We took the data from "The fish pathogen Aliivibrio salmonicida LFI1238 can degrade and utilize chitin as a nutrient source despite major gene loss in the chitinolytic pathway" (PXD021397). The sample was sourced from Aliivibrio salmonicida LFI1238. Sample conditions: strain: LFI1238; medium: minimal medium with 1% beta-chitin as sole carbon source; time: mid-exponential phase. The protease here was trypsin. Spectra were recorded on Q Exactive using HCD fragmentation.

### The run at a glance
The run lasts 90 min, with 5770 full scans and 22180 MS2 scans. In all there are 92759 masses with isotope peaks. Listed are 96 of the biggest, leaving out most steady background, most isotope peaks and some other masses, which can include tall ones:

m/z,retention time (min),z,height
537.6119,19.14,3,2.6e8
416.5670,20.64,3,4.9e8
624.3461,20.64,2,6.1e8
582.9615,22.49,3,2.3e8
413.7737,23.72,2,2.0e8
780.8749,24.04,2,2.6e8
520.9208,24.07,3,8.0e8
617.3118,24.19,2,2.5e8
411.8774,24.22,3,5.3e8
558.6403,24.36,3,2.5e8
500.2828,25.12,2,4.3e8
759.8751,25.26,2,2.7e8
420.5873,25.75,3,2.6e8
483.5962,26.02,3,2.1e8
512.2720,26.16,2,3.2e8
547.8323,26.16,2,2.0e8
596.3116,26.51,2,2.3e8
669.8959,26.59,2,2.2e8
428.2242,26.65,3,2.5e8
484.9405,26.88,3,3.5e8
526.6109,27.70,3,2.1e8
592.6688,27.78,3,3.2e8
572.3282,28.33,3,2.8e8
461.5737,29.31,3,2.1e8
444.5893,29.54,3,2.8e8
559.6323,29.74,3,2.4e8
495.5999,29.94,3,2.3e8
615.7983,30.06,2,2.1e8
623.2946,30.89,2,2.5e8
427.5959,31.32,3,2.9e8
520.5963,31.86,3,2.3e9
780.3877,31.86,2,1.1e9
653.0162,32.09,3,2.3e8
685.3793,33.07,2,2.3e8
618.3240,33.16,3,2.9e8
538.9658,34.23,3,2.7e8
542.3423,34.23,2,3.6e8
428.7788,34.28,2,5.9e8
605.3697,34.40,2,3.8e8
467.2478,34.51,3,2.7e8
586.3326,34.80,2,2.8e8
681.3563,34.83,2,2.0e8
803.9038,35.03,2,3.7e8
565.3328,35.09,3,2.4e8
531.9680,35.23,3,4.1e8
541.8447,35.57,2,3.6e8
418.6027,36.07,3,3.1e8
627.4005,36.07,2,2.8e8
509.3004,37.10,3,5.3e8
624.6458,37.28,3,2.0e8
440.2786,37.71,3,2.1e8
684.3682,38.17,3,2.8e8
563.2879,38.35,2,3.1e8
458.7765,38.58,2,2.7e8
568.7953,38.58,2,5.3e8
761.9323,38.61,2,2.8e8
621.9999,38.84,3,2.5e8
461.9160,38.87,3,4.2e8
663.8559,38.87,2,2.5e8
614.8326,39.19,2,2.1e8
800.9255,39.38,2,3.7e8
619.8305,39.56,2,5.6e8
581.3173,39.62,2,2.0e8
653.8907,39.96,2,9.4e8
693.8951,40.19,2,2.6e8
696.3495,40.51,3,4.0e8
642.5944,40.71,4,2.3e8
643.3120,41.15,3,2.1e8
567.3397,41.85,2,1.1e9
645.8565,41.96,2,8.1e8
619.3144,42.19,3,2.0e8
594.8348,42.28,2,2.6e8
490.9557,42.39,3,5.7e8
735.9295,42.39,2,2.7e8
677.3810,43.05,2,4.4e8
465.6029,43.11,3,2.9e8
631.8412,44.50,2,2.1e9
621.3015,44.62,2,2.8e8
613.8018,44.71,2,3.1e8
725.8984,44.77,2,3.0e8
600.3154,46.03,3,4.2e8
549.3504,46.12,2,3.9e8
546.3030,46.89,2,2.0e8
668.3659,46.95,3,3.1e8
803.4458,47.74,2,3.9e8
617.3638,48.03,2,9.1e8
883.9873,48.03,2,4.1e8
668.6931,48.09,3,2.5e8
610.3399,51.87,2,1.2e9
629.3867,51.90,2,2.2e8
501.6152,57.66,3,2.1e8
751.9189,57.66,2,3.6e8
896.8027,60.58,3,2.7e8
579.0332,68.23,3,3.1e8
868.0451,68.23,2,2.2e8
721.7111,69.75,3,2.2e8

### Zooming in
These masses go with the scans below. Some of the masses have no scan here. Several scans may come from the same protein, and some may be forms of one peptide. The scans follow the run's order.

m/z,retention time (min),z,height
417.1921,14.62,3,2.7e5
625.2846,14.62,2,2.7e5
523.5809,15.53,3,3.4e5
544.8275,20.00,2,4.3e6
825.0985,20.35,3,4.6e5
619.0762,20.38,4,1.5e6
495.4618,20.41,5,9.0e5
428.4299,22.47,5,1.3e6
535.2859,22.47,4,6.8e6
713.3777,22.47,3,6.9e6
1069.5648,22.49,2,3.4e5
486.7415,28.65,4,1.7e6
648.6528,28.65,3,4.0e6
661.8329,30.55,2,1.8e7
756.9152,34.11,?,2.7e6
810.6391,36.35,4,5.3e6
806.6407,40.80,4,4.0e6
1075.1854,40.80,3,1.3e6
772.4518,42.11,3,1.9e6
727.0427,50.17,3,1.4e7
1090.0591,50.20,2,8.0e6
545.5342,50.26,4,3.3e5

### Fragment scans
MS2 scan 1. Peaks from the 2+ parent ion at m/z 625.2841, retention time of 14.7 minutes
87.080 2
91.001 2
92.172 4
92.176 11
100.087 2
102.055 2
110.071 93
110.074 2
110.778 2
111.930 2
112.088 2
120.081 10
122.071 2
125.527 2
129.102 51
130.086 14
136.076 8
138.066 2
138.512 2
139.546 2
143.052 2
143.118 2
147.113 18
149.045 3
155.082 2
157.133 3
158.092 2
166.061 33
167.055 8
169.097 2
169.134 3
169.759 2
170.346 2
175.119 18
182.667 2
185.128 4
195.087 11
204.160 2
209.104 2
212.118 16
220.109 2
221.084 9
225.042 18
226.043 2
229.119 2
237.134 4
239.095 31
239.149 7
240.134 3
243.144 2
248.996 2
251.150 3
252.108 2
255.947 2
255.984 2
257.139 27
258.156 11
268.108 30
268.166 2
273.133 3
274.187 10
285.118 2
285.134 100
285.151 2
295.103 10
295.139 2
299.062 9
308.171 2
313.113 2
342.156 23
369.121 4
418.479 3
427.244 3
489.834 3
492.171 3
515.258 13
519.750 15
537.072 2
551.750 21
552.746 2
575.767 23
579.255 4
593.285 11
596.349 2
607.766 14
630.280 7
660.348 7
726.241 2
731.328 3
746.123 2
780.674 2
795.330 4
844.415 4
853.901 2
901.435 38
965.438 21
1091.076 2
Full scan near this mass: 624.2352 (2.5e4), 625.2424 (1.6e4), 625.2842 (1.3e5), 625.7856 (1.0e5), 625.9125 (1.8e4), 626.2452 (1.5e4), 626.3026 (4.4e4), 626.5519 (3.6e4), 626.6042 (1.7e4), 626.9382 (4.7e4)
Ranked matches:
1) FHGLTDQEM[Oxidation]R, probability 0.99
Annotation:
* 102.055 = imm. E
* 110.071 = imm. H
* 112.088 = imm. R-NH3
* 120.081 = imm. F
* 158.092 = y1-NH3
* 175.119 = y1
* 257.139 = a2
* 258.156 = y2-CH4SO
* 285.134 = b2
* 308.171 = internal HGL
* 342.156 = b3
* 515.258 = y4-CH4SO
* 519.750 = y9-CH4SO++
* 551.750 = y9++
* 579.255 = y4
* 593.285 = precursor-CH4SO++
* 630.280 = y5-CH4SO
* 731.328 = y6-CH4SO
* 795.330 = y6
* 844.415 = y7-CH4SO
* 901.435 = y8-CH4SO
* 965.438 = y8

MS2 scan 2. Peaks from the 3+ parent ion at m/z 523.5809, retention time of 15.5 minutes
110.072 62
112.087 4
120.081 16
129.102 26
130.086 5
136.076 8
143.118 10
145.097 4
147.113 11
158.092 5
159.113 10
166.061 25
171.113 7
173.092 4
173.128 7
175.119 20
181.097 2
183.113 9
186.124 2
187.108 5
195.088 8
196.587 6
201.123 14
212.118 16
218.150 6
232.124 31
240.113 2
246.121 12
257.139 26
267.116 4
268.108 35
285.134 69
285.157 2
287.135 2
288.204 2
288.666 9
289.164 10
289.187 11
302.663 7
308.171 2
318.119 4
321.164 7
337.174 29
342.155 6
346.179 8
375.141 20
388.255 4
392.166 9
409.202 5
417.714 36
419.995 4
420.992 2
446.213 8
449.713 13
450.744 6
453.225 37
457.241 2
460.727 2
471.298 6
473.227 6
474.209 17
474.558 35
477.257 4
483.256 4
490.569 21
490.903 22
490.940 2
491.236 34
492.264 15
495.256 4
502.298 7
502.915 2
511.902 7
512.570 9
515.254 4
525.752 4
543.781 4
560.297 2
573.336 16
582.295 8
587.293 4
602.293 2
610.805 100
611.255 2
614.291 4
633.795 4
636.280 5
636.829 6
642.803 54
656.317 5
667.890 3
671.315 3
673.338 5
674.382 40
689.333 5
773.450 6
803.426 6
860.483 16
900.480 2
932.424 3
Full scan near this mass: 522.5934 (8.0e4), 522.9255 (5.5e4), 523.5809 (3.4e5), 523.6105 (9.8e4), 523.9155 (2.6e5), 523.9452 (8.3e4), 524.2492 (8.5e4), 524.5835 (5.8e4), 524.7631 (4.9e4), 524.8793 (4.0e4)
Compared with scan 1, the neutral mass is about 319.17 Da heavier. The peaks in common include scan 1's b2, b3 and y1.
Ranked matches:
1) FHGLTDQEM[Oxidation]RYR, probability 0.90
Annotation:
* 110.072 = imm. H
* 112.087 = imm. R-NH3
* 120.081 = imm. F
* 136.076 = imm. Y
* 158.092 = y1-NH3
* 175.119 = y1
* 257.139 = a2
* 285.134 = b2
* 289.164 = y4-CH4SO++
* 308.171 = internal HGL
* 321.164 = y4++
* 342.155 = b3
* 417.714 = y6-CH4SO++
* 449.713 = y6++
* 474.558 = y11+++
* 477.257 = y3-NH3
* 582.295 = y9-CH4SO++
* 610.805 = y10-CH4SO++
* 614.291 = y9++
* 633.795 = y10-H2O++
* 642.803 = y10++
* 671.315 = b6

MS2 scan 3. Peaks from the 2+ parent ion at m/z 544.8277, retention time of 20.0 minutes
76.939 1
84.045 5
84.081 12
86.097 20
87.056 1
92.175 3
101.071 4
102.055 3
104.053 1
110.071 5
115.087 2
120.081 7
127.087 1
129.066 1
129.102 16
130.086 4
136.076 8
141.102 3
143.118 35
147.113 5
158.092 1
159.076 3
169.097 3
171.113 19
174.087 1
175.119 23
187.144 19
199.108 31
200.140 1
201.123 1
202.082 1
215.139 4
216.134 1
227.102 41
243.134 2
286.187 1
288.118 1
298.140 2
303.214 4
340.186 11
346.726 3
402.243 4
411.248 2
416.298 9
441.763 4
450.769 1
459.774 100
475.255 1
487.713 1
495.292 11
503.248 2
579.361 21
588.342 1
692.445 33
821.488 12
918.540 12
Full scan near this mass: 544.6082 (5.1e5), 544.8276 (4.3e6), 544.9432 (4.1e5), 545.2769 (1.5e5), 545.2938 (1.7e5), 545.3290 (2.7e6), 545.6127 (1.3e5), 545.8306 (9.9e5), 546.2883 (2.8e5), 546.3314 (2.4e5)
Ranked matches:
1) VAPELYLKR, probability 0.99
Annotation:
* 84.045 = imm. E-H2O
* 84.081 = imm. K-NH3
* 86.097 = imm. L/I
* 102.055 = imm. E
* 136.076 = imm. Y
* 141.102 = internal AP-CO
* 143.118 = a2
* 158.092 = y1-NH3
* 169.097 = internal AP
* 171.113 = b2
* 175.119 = y1
* 199.108 = internal PE-CO
* 215.139 = internal EL-CO
* 227.102 = internal PE
* 243.134 = internal EL
* 286.187 = y2-NH3
* 298.140 = internal APE
* 303.214 = y2
* 340.186 = internal PEL
* 346.726 = y5++
* 402.243 = y6-H2O++
* 411.248 = y6++
* 416.298 = y3
* 450.769 = y7-H2O++
* 459.774 = y7++
* 495.292 = y8++
* 503.248 = internal PELY
* 579.361 = y4
* 692.445 = y5
* 821.488 = y6
* 918.540 = y7

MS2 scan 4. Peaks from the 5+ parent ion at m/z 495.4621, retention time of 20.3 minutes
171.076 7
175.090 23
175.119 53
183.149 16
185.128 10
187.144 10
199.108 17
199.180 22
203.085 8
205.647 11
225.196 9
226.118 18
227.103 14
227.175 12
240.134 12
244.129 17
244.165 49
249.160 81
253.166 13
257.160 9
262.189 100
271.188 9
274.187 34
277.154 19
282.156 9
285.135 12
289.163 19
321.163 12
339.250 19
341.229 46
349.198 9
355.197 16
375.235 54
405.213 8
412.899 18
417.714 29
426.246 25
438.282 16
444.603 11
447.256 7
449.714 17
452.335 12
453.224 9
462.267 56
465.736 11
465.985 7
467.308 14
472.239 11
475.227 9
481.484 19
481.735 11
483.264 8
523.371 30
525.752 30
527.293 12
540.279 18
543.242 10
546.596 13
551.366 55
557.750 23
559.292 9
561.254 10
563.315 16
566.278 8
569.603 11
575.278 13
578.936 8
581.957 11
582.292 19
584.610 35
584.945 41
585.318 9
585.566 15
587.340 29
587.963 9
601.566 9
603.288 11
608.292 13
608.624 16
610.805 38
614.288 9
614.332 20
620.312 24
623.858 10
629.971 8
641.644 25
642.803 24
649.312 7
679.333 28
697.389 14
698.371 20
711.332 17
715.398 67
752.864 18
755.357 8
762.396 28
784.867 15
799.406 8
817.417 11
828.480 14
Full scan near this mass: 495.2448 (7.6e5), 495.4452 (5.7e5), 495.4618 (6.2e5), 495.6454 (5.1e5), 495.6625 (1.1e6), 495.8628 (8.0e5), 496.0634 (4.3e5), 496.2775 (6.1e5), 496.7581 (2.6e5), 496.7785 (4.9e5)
Compared with scan 2, this peptide measures about 904.55 Da heavier. Shared peaks include that scan's y1, y4++, y6++, y9++ and y10++.
Ranked matches:
1) ALRPLPEKFHGLTDQEM[Oxidation]RYR, probability 0.99
Annotation:
* 175.119 = y1
* 185.128 = b2
* 289.163 = y4-CH4SO++
* 321.163 = y4++
* 341.229 = b3
* 417.714 = y6-CH4SO++
* 438.282 = b4
* 449.714 = y6++
* 523.371 = a5
* 525.752 = y8-CH4SO++
* 551.366 = b5
* 557.750 = y8++
* 566.278 = y13+++
* 582.292 = y9-CH4SO++
* 610.805 = y10-CH4SO++
* 614.288 = y9++
* 623.858 = b11++
* 641.644 = y15+++
* 642.803 = y10++
* 679.333 = y16+++
* 711.332 = y11++
* 752.864 = y12-CH4SO++
* 784.867 = y12++
Likely also present: AMDKIFTLHADHEQNASTSTVR, charge 5, m/z 495.25; its peaks: b2 203.085, y2 274.187, y3 375.235, y4 462.267, b5 559.292, y5 563.315

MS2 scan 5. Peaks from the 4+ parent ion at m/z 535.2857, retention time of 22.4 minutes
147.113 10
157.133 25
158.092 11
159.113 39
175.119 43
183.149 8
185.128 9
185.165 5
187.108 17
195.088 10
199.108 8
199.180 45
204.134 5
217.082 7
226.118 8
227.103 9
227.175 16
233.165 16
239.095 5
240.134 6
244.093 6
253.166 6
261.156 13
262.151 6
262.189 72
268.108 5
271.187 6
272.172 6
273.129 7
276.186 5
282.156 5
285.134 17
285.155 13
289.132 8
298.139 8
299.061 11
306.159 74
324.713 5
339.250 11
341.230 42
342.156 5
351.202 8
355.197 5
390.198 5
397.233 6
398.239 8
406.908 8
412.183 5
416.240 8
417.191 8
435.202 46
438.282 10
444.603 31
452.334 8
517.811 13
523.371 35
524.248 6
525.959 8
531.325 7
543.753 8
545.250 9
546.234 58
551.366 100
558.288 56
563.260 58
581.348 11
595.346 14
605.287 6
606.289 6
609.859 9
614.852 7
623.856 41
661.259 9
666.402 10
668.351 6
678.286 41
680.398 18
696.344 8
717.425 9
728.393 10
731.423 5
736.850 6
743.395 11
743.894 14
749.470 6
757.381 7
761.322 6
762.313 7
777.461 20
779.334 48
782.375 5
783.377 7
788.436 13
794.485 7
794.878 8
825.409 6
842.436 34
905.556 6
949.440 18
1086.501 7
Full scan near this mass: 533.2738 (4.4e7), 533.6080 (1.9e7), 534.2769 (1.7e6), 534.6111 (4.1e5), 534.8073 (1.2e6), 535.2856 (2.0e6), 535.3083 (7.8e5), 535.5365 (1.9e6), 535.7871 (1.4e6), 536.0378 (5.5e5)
Relative to scan 4, this peptide measures about 335.16 Da lighter. Recurring here: scan 4's b2, b3, b4, b5, b11++ and y1. Moved by the same mass, divided by the ion's charge: scan 4's y11++ to 543.753 (y9++ here).
Ranked matches:
1) ALRPLPEKFHGLTDQEMR, probability 0.99
Annotation:
* 157.133 = a2
* 158.092 = y1-NH3
* 175.119 = y1
* 185.128 = b2
* 195.088 = internal HG
* 199.108 = internal PE-CO
* 217.082 = internal TD
* 227.103 = internal PE
* 244.093 = internal DQ
* 273.129 = y4-H2O++
* 276.186 = b5++
* 285.134 = internal FH
* 289.132 = y2-NH3
* 306.159 = y2
* 324.713 = b6++
* 341.230 = b3
* 342.156 = internal FHG
* 355.197 = internal PEK
* 397.233 = b10+++
* 416.240 = b11+++
* 417.191 = y3-H2O
* 435.202 = y3
* 438.282 = b4
* 517.811 = b9-H2O++
* 523.371 = a5
* 525.959 = b14+++
* 543.753 = y9++
* 545.250 = y4-H2O
* 546.234 = y4-NH3
* 551.366 = b5
* 563.260 = y4
* 595.346 = b10++
* 614.852 = b11-H2O++
* 623.856 = b11++
* 661.259 = y5-NH3
* 678.286 = y5
* 680.398 = b12++
* 696.344 = internal PEKFHG
* 736.850 = y12-H2O++
* 749.470 = a7
* 761.322 = y6-H2O
* 762.313 = y6-NH3
* 777.461 = b7
* 779.334 = y6
* 788.436 = b14++
* 905.556 = b8
* 949.440 = y8
* 1086.501 = y9

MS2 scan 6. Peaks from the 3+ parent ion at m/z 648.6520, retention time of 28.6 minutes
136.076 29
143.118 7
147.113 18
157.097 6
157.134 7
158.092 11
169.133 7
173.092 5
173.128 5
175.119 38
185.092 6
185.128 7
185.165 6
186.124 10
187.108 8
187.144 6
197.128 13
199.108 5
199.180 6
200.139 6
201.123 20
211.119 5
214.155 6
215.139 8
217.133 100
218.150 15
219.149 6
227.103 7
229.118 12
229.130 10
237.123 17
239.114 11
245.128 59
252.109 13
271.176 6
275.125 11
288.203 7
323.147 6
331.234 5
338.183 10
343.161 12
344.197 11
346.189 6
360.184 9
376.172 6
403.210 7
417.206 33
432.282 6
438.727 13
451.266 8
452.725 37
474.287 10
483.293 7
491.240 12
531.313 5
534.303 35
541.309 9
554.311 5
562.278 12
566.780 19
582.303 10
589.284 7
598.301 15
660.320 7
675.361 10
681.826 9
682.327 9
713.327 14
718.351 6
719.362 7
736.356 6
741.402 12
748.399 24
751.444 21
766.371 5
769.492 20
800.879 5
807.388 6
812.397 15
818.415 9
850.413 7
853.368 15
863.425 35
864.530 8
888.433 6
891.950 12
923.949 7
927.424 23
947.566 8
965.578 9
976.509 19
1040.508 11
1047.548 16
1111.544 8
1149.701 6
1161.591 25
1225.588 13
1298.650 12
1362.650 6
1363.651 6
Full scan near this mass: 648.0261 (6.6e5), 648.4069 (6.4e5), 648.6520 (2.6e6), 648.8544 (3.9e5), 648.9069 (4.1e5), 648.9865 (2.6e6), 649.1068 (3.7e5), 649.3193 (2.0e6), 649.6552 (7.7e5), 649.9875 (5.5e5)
Ranked matches:
1) PFVTHHNALDVDM[Oxidation]YLR, probability 0.99
Annotation:
* 136.076 = imm. Y
* 157.134 = internal AL-CO
* 158.092 = y1-NH3
* 173.128 = internal VT-CO
* 175.119 = y1
* 185.128 = internal AL
* 201.123 = internal VT
* 211.119 = internal TH-CO
* 217.133 = a2
* 229.118 = internal LD
* 239.114 = internal TH
* 245.128 = b2
* 252.109 = internal HN
* 271.176 = y2-NH3
* 275.125 = internal HH
* 288.203 = y2
* 323.147 = internal HNA
* 338.183 = internal VTH
* 344.197 = b3
* 360.184 = b6++
* 376.172 = internal THH
* 417.206 = b7++
* 451.266 = y3
* 452.725 = b8++
* 534.303 = y4-CH4SO
* 554.311 = a5
* 566.780 = b10++
* 582.303 = b5
* 598.301 = y4
* 681.826 = y11++
* 682.327 = y11++ isotope
* 713.327 = y5
* 719.362 = b6
* 748.399 = y6-CH4SO
* 800.879 = y13++
* 812.397 = y6
* 818.415 = y14-CH4SO++
* 850.413 = y14++
* 863.425 = y7-CH4SO
* 891.950 = y15-CH4SO++
* 923.949 = y15++
* 927.424 = y7
* 976.509 = y8-CH4SO
* 1040.508 = y8
* 1047.548 = y9-CH4SO
* 1111.544 = y9
* 1161.591 = y10-CH4SO
* 1225.588 = y10
* 1298.650 = y11-CH4SO
* 1362.650 = y11
* 1363.651 = y11 isotope

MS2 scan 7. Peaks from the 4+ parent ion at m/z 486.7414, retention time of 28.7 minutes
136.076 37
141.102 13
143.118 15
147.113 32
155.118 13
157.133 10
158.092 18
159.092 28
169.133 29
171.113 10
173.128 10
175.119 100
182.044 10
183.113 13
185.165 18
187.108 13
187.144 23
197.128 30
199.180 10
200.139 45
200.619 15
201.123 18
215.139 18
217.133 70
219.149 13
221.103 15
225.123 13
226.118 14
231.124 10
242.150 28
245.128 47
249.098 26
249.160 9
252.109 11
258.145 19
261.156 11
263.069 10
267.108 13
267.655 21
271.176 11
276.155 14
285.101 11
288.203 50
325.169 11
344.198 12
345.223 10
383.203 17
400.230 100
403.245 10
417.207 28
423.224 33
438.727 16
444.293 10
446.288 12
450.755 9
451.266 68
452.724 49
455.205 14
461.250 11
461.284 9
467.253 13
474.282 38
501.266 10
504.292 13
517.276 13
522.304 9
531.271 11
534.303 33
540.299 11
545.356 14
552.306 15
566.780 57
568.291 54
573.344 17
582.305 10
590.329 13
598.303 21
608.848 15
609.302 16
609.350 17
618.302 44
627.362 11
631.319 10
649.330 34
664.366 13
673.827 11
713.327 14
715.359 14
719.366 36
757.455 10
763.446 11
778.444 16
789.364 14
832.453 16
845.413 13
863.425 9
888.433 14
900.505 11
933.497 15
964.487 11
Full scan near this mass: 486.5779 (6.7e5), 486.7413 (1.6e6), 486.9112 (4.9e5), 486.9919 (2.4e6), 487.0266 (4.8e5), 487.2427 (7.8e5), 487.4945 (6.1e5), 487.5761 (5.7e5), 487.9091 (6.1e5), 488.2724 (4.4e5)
Same neutral mass as scan 6, at another charge and at about the same time. The peaks in common include that scan's b7++, b8++, b10++, y1, y2, y3, y4 and y5.
Ranked matches:
1) PFVTHHNALDVDM[Oxidation]YLR, probability 0.99
Annotation:
* 136.076 = imm. Y
* 158.092 = y1-NH3
* 175.119 = y1
* 217.133 = a2
* 245.128 = b2
* 271.176 = y2-NH3
* 288.203 = y2
* 344.198 = b3
* 417.207 = b7++
* 451.266 = y3
* 452.724 = b8++
* 455.205 = y7-H2O++
* 534.303 = y4-CH4SO
* 566.780 = b10++
* 582.305 = b5
* 598.303 = y4
* 649.330 = y5-CH4SO
* 673.827 = b12++
* 713.327 = y5
* 719.366 = b6
* 863.425 = y7-CH4SO

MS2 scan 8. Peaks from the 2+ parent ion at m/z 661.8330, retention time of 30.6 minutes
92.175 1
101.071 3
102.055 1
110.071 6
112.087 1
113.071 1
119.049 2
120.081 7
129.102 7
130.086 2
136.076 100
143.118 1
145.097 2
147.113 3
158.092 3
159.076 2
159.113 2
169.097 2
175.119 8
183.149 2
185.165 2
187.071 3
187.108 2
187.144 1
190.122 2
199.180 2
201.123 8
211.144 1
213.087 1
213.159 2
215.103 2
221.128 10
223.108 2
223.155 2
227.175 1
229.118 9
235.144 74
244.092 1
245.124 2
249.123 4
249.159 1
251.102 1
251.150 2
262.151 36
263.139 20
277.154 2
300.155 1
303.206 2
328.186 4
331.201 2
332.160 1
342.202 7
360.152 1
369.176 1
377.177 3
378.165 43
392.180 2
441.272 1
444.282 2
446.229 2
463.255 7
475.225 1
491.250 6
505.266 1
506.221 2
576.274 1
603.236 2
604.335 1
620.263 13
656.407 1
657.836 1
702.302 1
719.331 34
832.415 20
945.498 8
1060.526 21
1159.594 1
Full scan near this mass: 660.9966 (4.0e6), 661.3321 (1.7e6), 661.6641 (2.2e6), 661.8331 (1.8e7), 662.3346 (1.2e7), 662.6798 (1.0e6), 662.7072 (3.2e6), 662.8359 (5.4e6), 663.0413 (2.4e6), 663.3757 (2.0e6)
Ranked matches:
1) YVDLIVNEDSR, probability 0.99
Annotation:
* 102.055 = imm. E
* 112.087 = imm. R-NH3
* 136.076 = imm. Y
* 158.092 = y1-NH3
* 175.119 = y1
* 185.165 = internal IV-CO
* 187.108 = internal VD-CO
* 199.180 = internal LI-CO
* 201.123 = internal DL-CO
* 213.159 = internal IV
* 215.103 = internal VD
* 227.175 = internal LI
* 229.118 = internal DL
* 235.144 = a2
* 244.092 = internal NE
* 262.151 = y2
* 263.139 = b2
* 328.186 = internal VDL
* 342.202 = internal DLI
* 360.152 = b3-H2O
* 377.177 = y3
* 378.165 = b3
* 441.272 = internal VDLI
* 463.255 = a4
* 491.250 = b4
* 506.221 = y4
* 603.236 = y5-NH3
* 604.335 = b5
* 620.263 = y5
* 702.302 = y6-NH3
* 719.331 = y6
* 832.415 = y7
* 945.498 = y8
* 1060.526 = y9
* 1159.594 = y10

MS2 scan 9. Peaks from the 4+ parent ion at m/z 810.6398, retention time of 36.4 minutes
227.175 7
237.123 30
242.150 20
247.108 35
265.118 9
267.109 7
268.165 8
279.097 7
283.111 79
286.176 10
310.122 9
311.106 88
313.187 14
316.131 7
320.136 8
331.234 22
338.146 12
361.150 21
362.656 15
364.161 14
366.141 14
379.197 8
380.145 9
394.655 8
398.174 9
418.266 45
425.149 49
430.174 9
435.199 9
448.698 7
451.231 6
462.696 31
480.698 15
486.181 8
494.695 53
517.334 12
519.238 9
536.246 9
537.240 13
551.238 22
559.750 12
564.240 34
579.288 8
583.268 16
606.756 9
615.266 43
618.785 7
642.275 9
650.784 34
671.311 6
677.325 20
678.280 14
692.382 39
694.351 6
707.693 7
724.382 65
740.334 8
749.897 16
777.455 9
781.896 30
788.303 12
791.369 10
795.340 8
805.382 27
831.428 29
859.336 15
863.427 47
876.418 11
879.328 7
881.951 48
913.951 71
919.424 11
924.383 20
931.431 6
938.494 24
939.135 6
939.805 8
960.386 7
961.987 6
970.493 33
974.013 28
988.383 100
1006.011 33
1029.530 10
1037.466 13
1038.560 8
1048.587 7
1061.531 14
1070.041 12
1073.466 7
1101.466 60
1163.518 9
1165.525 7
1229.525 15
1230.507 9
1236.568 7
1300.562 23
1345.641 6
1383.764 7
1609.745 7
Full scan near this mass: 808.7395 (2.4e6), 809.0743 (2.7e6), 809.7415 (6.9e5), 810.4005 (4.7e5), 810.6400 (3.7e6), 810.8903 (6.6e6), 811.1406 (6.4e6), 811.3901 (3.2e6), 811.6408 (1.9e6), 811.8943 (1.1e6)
Ranked matches:
1) M[Oxidation]YNPEHAEIQALTYDGVQDRDLM[Oxidation]VSIAK, probability 0.99
Annotation:
* 237.123 = internal TY-CO
* 242.150 = internal IQ
* 247.108 = b2-CH4SO
* 265.118 = internal TY
* 267.109 = internal EH
* 268.165 = internal ALT-H2O
* 279.097 = internal YD
* 283.111 = a2
* 286.176 = internal ALT
* 311.106 = b2
* 313.187 = internal IQA
* 320.136 = internal EHA-H2O
* 331.234 = y3
* 338.146 = internal EHA
* 361.150 = b3-CH4SO
* 364.161 = internal PEH
* 380.145 = internal TYD
* 394.655 = b6++
* 418.266 = y4
* 425.149 = b3
* 430.174 = b7++
* 435.199 = internal PEHA
* 451.231 = internal HAEI
* 486.181 = b8-NH3++
* 494.695 = b8++
* 517.334 = y5
* 551.238 = b9++
* 564.240 = internal PEHAE
* 606.756 = b10-NH3++
* 615.266 = b10++
* 642.275 = b11-NH3++
* 650.784 = b11++
* 677.325 = internal PEHAEI
* 692.382 = y13-CH4SO++
* 724.382 = y13++
* 749.897 = y14-CH4SO++
* 777.455 = y7
* 781.896 = y14++
* 788.303 = b6
* 795.340 = b7-CH4SO
* 831.428 = y15-CH4SO++
* 859.336 = b7
* 863.427 = y15++
* 881.951 = y16-CH4SO++
* 913.951 = y16++
* 924.383 = b8-CH4SO
* 938.494 = y17-CH4SO++
* 939.135 = y25+++
* 960.386 = a8
* 961.987 = y17-NH3++
* 970.493 = y17++
* 974.013 = y18-CH4SO++
* 988.383 = b8
* 1006.011 = y18++
* 1037.466 = b9-CH4SO
* 1048.587 = y9
* 1061.531 = y19-NH3++
* 1070.041 = y19++
* 1073.466 = a9
* 1101.466 = b9
* 1165.525 = b20-H2O++
* 1229.525 = b10
* 1236.568 = b11-CH4SO
* 1300.562 = b11
* 1383.764 = y13-CH4SO

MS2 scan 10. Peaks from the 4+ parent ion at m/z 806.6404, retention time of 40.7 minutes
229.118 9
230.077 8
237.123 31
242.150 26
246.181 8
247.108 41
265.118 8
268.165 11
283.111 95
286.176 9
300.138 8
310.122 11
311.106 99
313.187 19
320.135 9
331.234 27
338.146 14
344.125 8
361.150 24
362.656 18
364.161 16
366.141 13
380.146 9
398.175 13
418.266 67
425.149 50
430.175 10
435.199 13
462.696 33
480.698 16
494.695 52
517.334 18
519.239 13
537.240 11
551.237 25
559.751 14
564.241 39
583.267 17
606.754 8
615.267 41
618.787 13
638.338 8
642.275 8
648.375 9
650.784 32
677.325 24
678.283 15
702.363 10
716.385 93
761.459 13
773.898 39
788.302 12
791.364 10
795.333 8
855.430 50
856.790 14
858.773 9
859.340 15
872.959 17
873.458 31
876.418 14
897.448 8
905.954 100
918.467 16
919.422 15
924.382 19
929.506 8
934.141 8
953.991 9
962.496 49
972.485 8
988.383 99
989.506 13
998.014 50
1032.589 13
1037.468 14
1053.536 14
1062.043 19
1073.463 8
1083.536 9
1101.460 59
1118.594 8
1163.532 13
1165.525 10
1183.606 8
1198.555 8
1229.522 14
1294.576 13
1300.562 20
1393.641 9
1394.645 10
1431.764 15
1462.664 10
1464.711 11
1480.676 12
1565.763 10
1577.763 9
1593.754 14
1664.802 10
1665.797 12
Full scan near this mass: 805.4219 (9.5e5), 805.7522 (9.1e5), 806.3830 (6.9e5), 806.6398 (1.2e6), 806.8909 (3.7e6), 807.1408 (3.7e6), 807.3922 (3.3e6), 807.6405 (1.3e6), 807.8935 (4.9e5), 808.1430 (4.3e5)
Relative to scan 9, this peptide measures about 16.00 Da lighter. Recurring here: scan 9's b9++, b10, b10++, b11, b11++, y3, y4 and y5. Moved by the same mass, divided by the ion's charge: scan 9's y7 to 761.459, y9 to 1032.589, y13++ to 716.385, y14++ to 773.898, y15++ to 855.430.
Ranked matches:
1) M[Oxidation]YNPEHAEIQALTYDGVQDRDLMVSIAK, probability 0.99
Annotation:
* 229.118 = internal DL
* 237.123 = internal TY-CO
* 242.150 = internal IQ
* 247.108 = b2-CH4SO
* 265.118 = internal TY
* 268.165 = internal ALT-H2O
* 283.111 = a2
* 286.176 = internal ALT
* 311.106 = b2
* 313.187 = internal IQA
* 320.135 = internal EHA-H2O
* 331.234 = y3
* 338.146 = internal EHA
* 361.150 = b3-CH4SO
* 364.161 = internal PEH
* 380.146 = internal TYD
* 418.266 = y4
* 425.149 = b3
* 430.175 = b7++
* 435.199 = internal PEHA
* 494.695 = b8++
* 517.334 = y5
* 551.237 = b9++
* 564.241 = internal PEHAE
* 606.754 = b10-NH3++
* 615.267 = b10++
* 638.338 = y11++
* 642.275 = b11-NH3++
* 648.375 = y6
* 650.784 = b11++
* 677.325 = internal PEHAEI
* 716.385 = y13++
* 761.459 = y7
* 773.898 = y14++
* 788.302 = b6
* 855.430 = y15++
* 859.340 = b7
* 897.448 = y16-NH3++
* 905.954 = y16++
* 924.382 = b8-CH4SO
* 953.991 = y17-NH3++
* 962.496 = y17++
* 988.383 = b8
* 989.506 = y18-NH3++
* 998.014 = y18++
* 1032.589 = y9
* 1037.468 = b9-CH4SO
* 1053.536 = y19-NH3++
* 1062.043 = y19++
* 1101.460 = b9
* 1118.594 = y20++
* 1165.525 = b20-H2O++
* 1229.522 = b10
* 1300.562 = b11
* 1394.645 = b24-H2O++
* 1431.764 = y13

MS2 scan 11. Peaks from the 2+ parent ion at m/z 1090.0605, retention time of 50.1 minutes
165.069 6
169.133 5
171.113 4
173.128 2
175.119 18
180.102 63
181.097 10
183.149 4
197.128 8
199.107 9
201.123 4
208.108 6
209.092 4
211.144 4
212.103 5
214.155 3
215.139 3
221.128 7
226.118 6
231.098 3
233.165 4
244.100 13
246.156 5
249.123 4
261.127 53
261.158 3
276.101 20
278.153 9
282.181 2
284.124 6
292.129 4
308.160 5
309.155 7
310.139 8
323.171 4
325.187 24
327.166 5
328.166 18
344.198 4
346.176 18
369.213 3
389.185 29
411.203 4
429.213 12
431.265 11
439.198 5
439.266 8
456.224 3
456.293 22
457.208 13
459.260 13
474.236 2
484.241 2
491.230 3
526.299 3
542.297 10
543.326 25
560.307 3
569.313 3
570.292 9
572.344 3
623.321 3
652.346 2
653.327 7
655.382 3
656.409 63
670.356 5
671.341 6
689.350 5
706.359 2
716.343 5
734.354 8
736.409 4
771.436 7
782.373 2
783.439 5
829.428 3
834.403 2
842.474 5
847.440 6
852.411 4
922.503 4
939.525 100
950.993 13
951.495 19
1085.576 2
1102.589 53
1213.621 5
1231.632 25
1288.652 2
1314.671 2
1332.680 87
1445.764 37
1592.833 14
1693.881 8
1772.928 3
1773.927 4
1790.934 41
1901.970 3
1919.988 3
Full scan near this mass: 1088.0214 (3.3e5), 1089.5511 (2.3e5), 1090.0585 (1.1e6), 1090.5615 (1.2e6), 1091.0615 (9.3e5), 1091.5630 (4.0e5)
Ranked matches:
1) LM[Oxidation]QPTFITEYPADISPLAR, probability 0.99
Annotation:
* 171.113 = internal PT-CO
* 173.128 = internal IS-CO
* 175.119 = y1
* 181.097 = internal PT-H2O
* 183.149 = internal PL-CO
* 197.128 = b2-CH4SO
* 199.107 = internal PT
* 201.123 = internal IS
* 211.144 = internal PL
* 215.139 = internal IT
* 221.128 = internal TF-CO
* 226.118 = internal QP
* 231.098 = internal TE
* 233.165 = internal FI-CO
* 246.156 = y2
* 249.123 = internal TF
* 261.127 = b2
* 261.158 = internal FI
* 276.101 = internal M[Oxidation]Q
* 282.181 = internal PLA
* 284.124 = internal PAD
* 309.155 = internal QPT-H2O
* 325.187 = b3-CH4SO
* 327.166 = internal QPT
* 328.166 = internal PTF-H2O
* 346.176 = internal PTF
* 369.213 = internal SPLA
* 389.185 = b3
* 439.266 = y4-NH3
* 456.293 = y4
* 459.260 = internal PTFI
* 474.236 = internal QPTF
* 484.241 = internal PADIS
* 526.299 = y5-NH3
* 543.326 = y5
* 560.307 = internal PTFIT
* 656.409 = y6
* 670.356 = b6-CH4SO
* 689.350 = internal PTFITE
* 706.359 = a6
* 716.343 = b6-H2O
* 734.354 = b6
* 771.436 = y7
* 783.439 = b7-CH4SO
* 829.428 = b7-H2O
* 842.474 = y8
* 847.440 = b7
* 922.503 = y9-NH3
* 939.525 = y9
* 950.993 = y17-H2O++
* 951.495 = y17-NH3++
* 1102.589 = y10
* 1213.621 = y11-H2O
* 1231.632 = y11
* 1314.671 = y12-H2O
* 1332.680 = y12
* 1445.764 = y13
* 1592.833 = y14
* 1693.881 = y15
* 1772.928 = y16-H2O
* 1773.927 = y16-H2O isotope
* 1790.934 = y16
* 1901.970 = y17-NH3

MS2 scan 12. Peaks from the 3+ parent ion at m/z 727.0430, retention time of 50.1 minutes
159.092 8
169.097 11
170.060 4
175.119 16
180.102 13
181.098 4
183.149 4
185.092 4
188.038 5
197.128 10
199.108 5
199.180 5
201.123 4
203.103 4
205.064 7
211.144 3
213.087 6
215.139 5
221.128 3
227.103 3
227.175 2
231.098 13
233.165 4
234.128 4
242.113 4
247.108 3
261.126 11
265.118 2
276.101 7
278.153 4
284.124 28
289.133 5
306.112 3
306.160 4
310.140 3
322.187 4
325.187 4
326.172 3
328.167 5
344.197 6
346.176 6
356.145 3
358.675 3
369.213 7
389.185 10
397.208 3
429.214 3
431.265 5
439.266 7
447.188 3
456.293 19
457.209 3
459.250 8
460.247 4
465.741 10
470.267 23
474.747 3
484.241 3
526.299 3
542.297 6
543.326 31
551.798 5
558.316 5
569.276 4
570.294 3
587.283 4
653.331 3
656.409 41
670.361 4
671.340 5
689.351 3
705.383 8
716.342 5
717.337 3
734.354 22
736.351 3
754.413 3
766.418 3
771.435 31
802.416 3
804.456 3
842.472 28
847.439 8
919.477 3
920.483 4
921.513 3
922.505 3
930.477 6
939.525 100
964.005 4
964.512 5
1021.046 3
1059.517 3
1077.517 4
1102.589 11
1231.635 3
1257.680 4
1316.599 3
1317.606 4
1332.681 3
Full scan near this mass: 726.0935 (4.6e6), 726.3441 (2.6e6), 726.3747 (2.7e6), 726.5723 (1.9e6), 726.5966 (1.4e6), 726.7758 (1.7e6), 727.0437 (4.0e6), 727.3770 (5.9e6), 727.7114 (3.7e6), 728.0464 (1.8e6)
The same neutral mass as scan 11, at another charge and at about the same time. Shared peaks include scan 11's y5, y6, y7, y8, y9, y10, y11 and y12.
Ranked matches:
1) LM[Oxidation]QPTFITEYPADISPLAR, probability 0.99
Annotation:
* 169.097 = internal PA
* 175.119 = y1
* 181.098 = internal PT-H2O
* 183.149 = internal PL-CO
* 185.092 = internal SP
* 197.128 = b2-CH4SO
* 199.108 = internal PT
* 201.123 = internal IS
* 203.103 = internal TE-CO
* 211.144 = internal PL
* 213.087 = internal TE-H2O
* 215.139 = internal IT
* 231.098 = internal TE
* 261.126 = b2
* 276.101 = internal M[Oxidation]Q
* 284.124 = internal PAD
* 325.187 = b3-CH4SO
* 328.167 = internal PTF-H2O
* 346.176 = internal PTF
* 369.213 = internal SPLA
* 389.185 = b3
* 397.208 = internal PADI
* 439.266 = y4-NH3
* 447.188 = internal YPAD
* 456.293 = y4
* 470.267 = y9++
* 484.241 = internal PADIS
* 526.299 = y5-NH3
* 543.326 = y5
* 551.798 = y10++
* 569.276 = b5-H2O
* 587.283 = b5
* 656.409 = y6
* 670.361 = b6-CH4SO
* 689.351 = y18+++
* 716.342 = b6-H2O
* 734.354 = b6
* 754.413 = y7-NH3
* 771.435 = y7
* 842.472 = y8
* 847.439 = b7
* 921.513 = y9-H2O
* 922.505 = y9-NH3
* 930.477 = b8-H2O
* 939.525 = y9
* 1059.517 = b9-H2O
* 1102.589 = y10
* 1231.635 = y11
* 1332.681 = y12

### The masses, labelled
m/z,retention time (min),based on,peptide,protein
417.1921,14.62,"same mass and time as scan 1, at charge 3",FHGLTDQEM[Oxidation]R,lysS
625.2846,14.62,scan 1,FHGLTDQEM[Oxidation]R,lysS
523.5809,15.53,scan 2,FHGLTDQEM[Oxidation]RYR,lysS
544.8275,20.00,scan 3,VAPELYLKR,lysS
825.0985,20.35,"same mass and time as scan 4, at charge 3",ALRPLPEKFHGLTDQEM[Oxidation]RYR,lysS
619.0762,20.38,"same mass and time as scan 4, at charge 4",ALRPLPEKFHGLTDQEM[Oxidation]RYR,lysS
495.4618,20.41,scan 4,ALRPLPEKFHGLTDQEM[Oxidation]RYR,lysS
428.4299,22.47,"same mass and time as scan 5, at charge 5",ALRPLPEKFHGLTDQEMR,lysS
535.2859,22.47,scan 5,ALRPLPEKFHGLTDQEMR,lysS
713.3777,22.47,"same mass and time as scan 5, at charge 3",ALRPLPEKFHGLTDQEMR,lysS
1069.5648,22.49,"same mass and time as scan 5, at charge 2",ALRPLPEKFHGLTDQEMR,lysS
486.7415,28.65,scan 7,PFVTHHNALDVDM[Oxidation]YLR,lysS
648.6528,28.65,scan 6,PFVTHHNALDVDM[Oxidation]YLR,lysS
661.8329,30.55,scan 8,YVDLIVNEDSR,lysS
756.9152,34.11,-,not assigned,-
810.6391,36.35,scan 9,M[Oxidation]YNPEHAEIQALTYDGVQDRDLM[Oxidation]VSIAK,lysS
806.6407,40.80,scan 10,M[Oxidation]YNPEHAEIQALTYDGVQDRDLMVSIAK,lysS
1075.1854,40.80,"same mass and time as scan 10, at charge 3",M[Oxidation]YNPEHAEIQALTYDGVQDRDLMVSIAK,lysS
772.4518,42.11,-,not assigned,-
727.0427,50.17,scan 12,LM[Oxidation]QPTFITEYPADISPLAR,lysS
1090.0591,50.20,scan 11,LM[Oxidation]QPTFITEYPADISPLAR,lysS
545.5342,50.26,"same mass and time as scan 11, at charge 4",LM[Oxidation]QPTFITEYPADISPLAR,lysS

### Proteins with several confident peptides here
- Scans 1, 2, 3, 4, 5, 6, 7, 8, 9, 10, 11 and 12: 9 peptides of Lysine--tRNA ligase (lysS, B6EMX2). These scans cover residues 139-158, 161-171, 212-236, 325-352 and 380-398 of its 501 residues.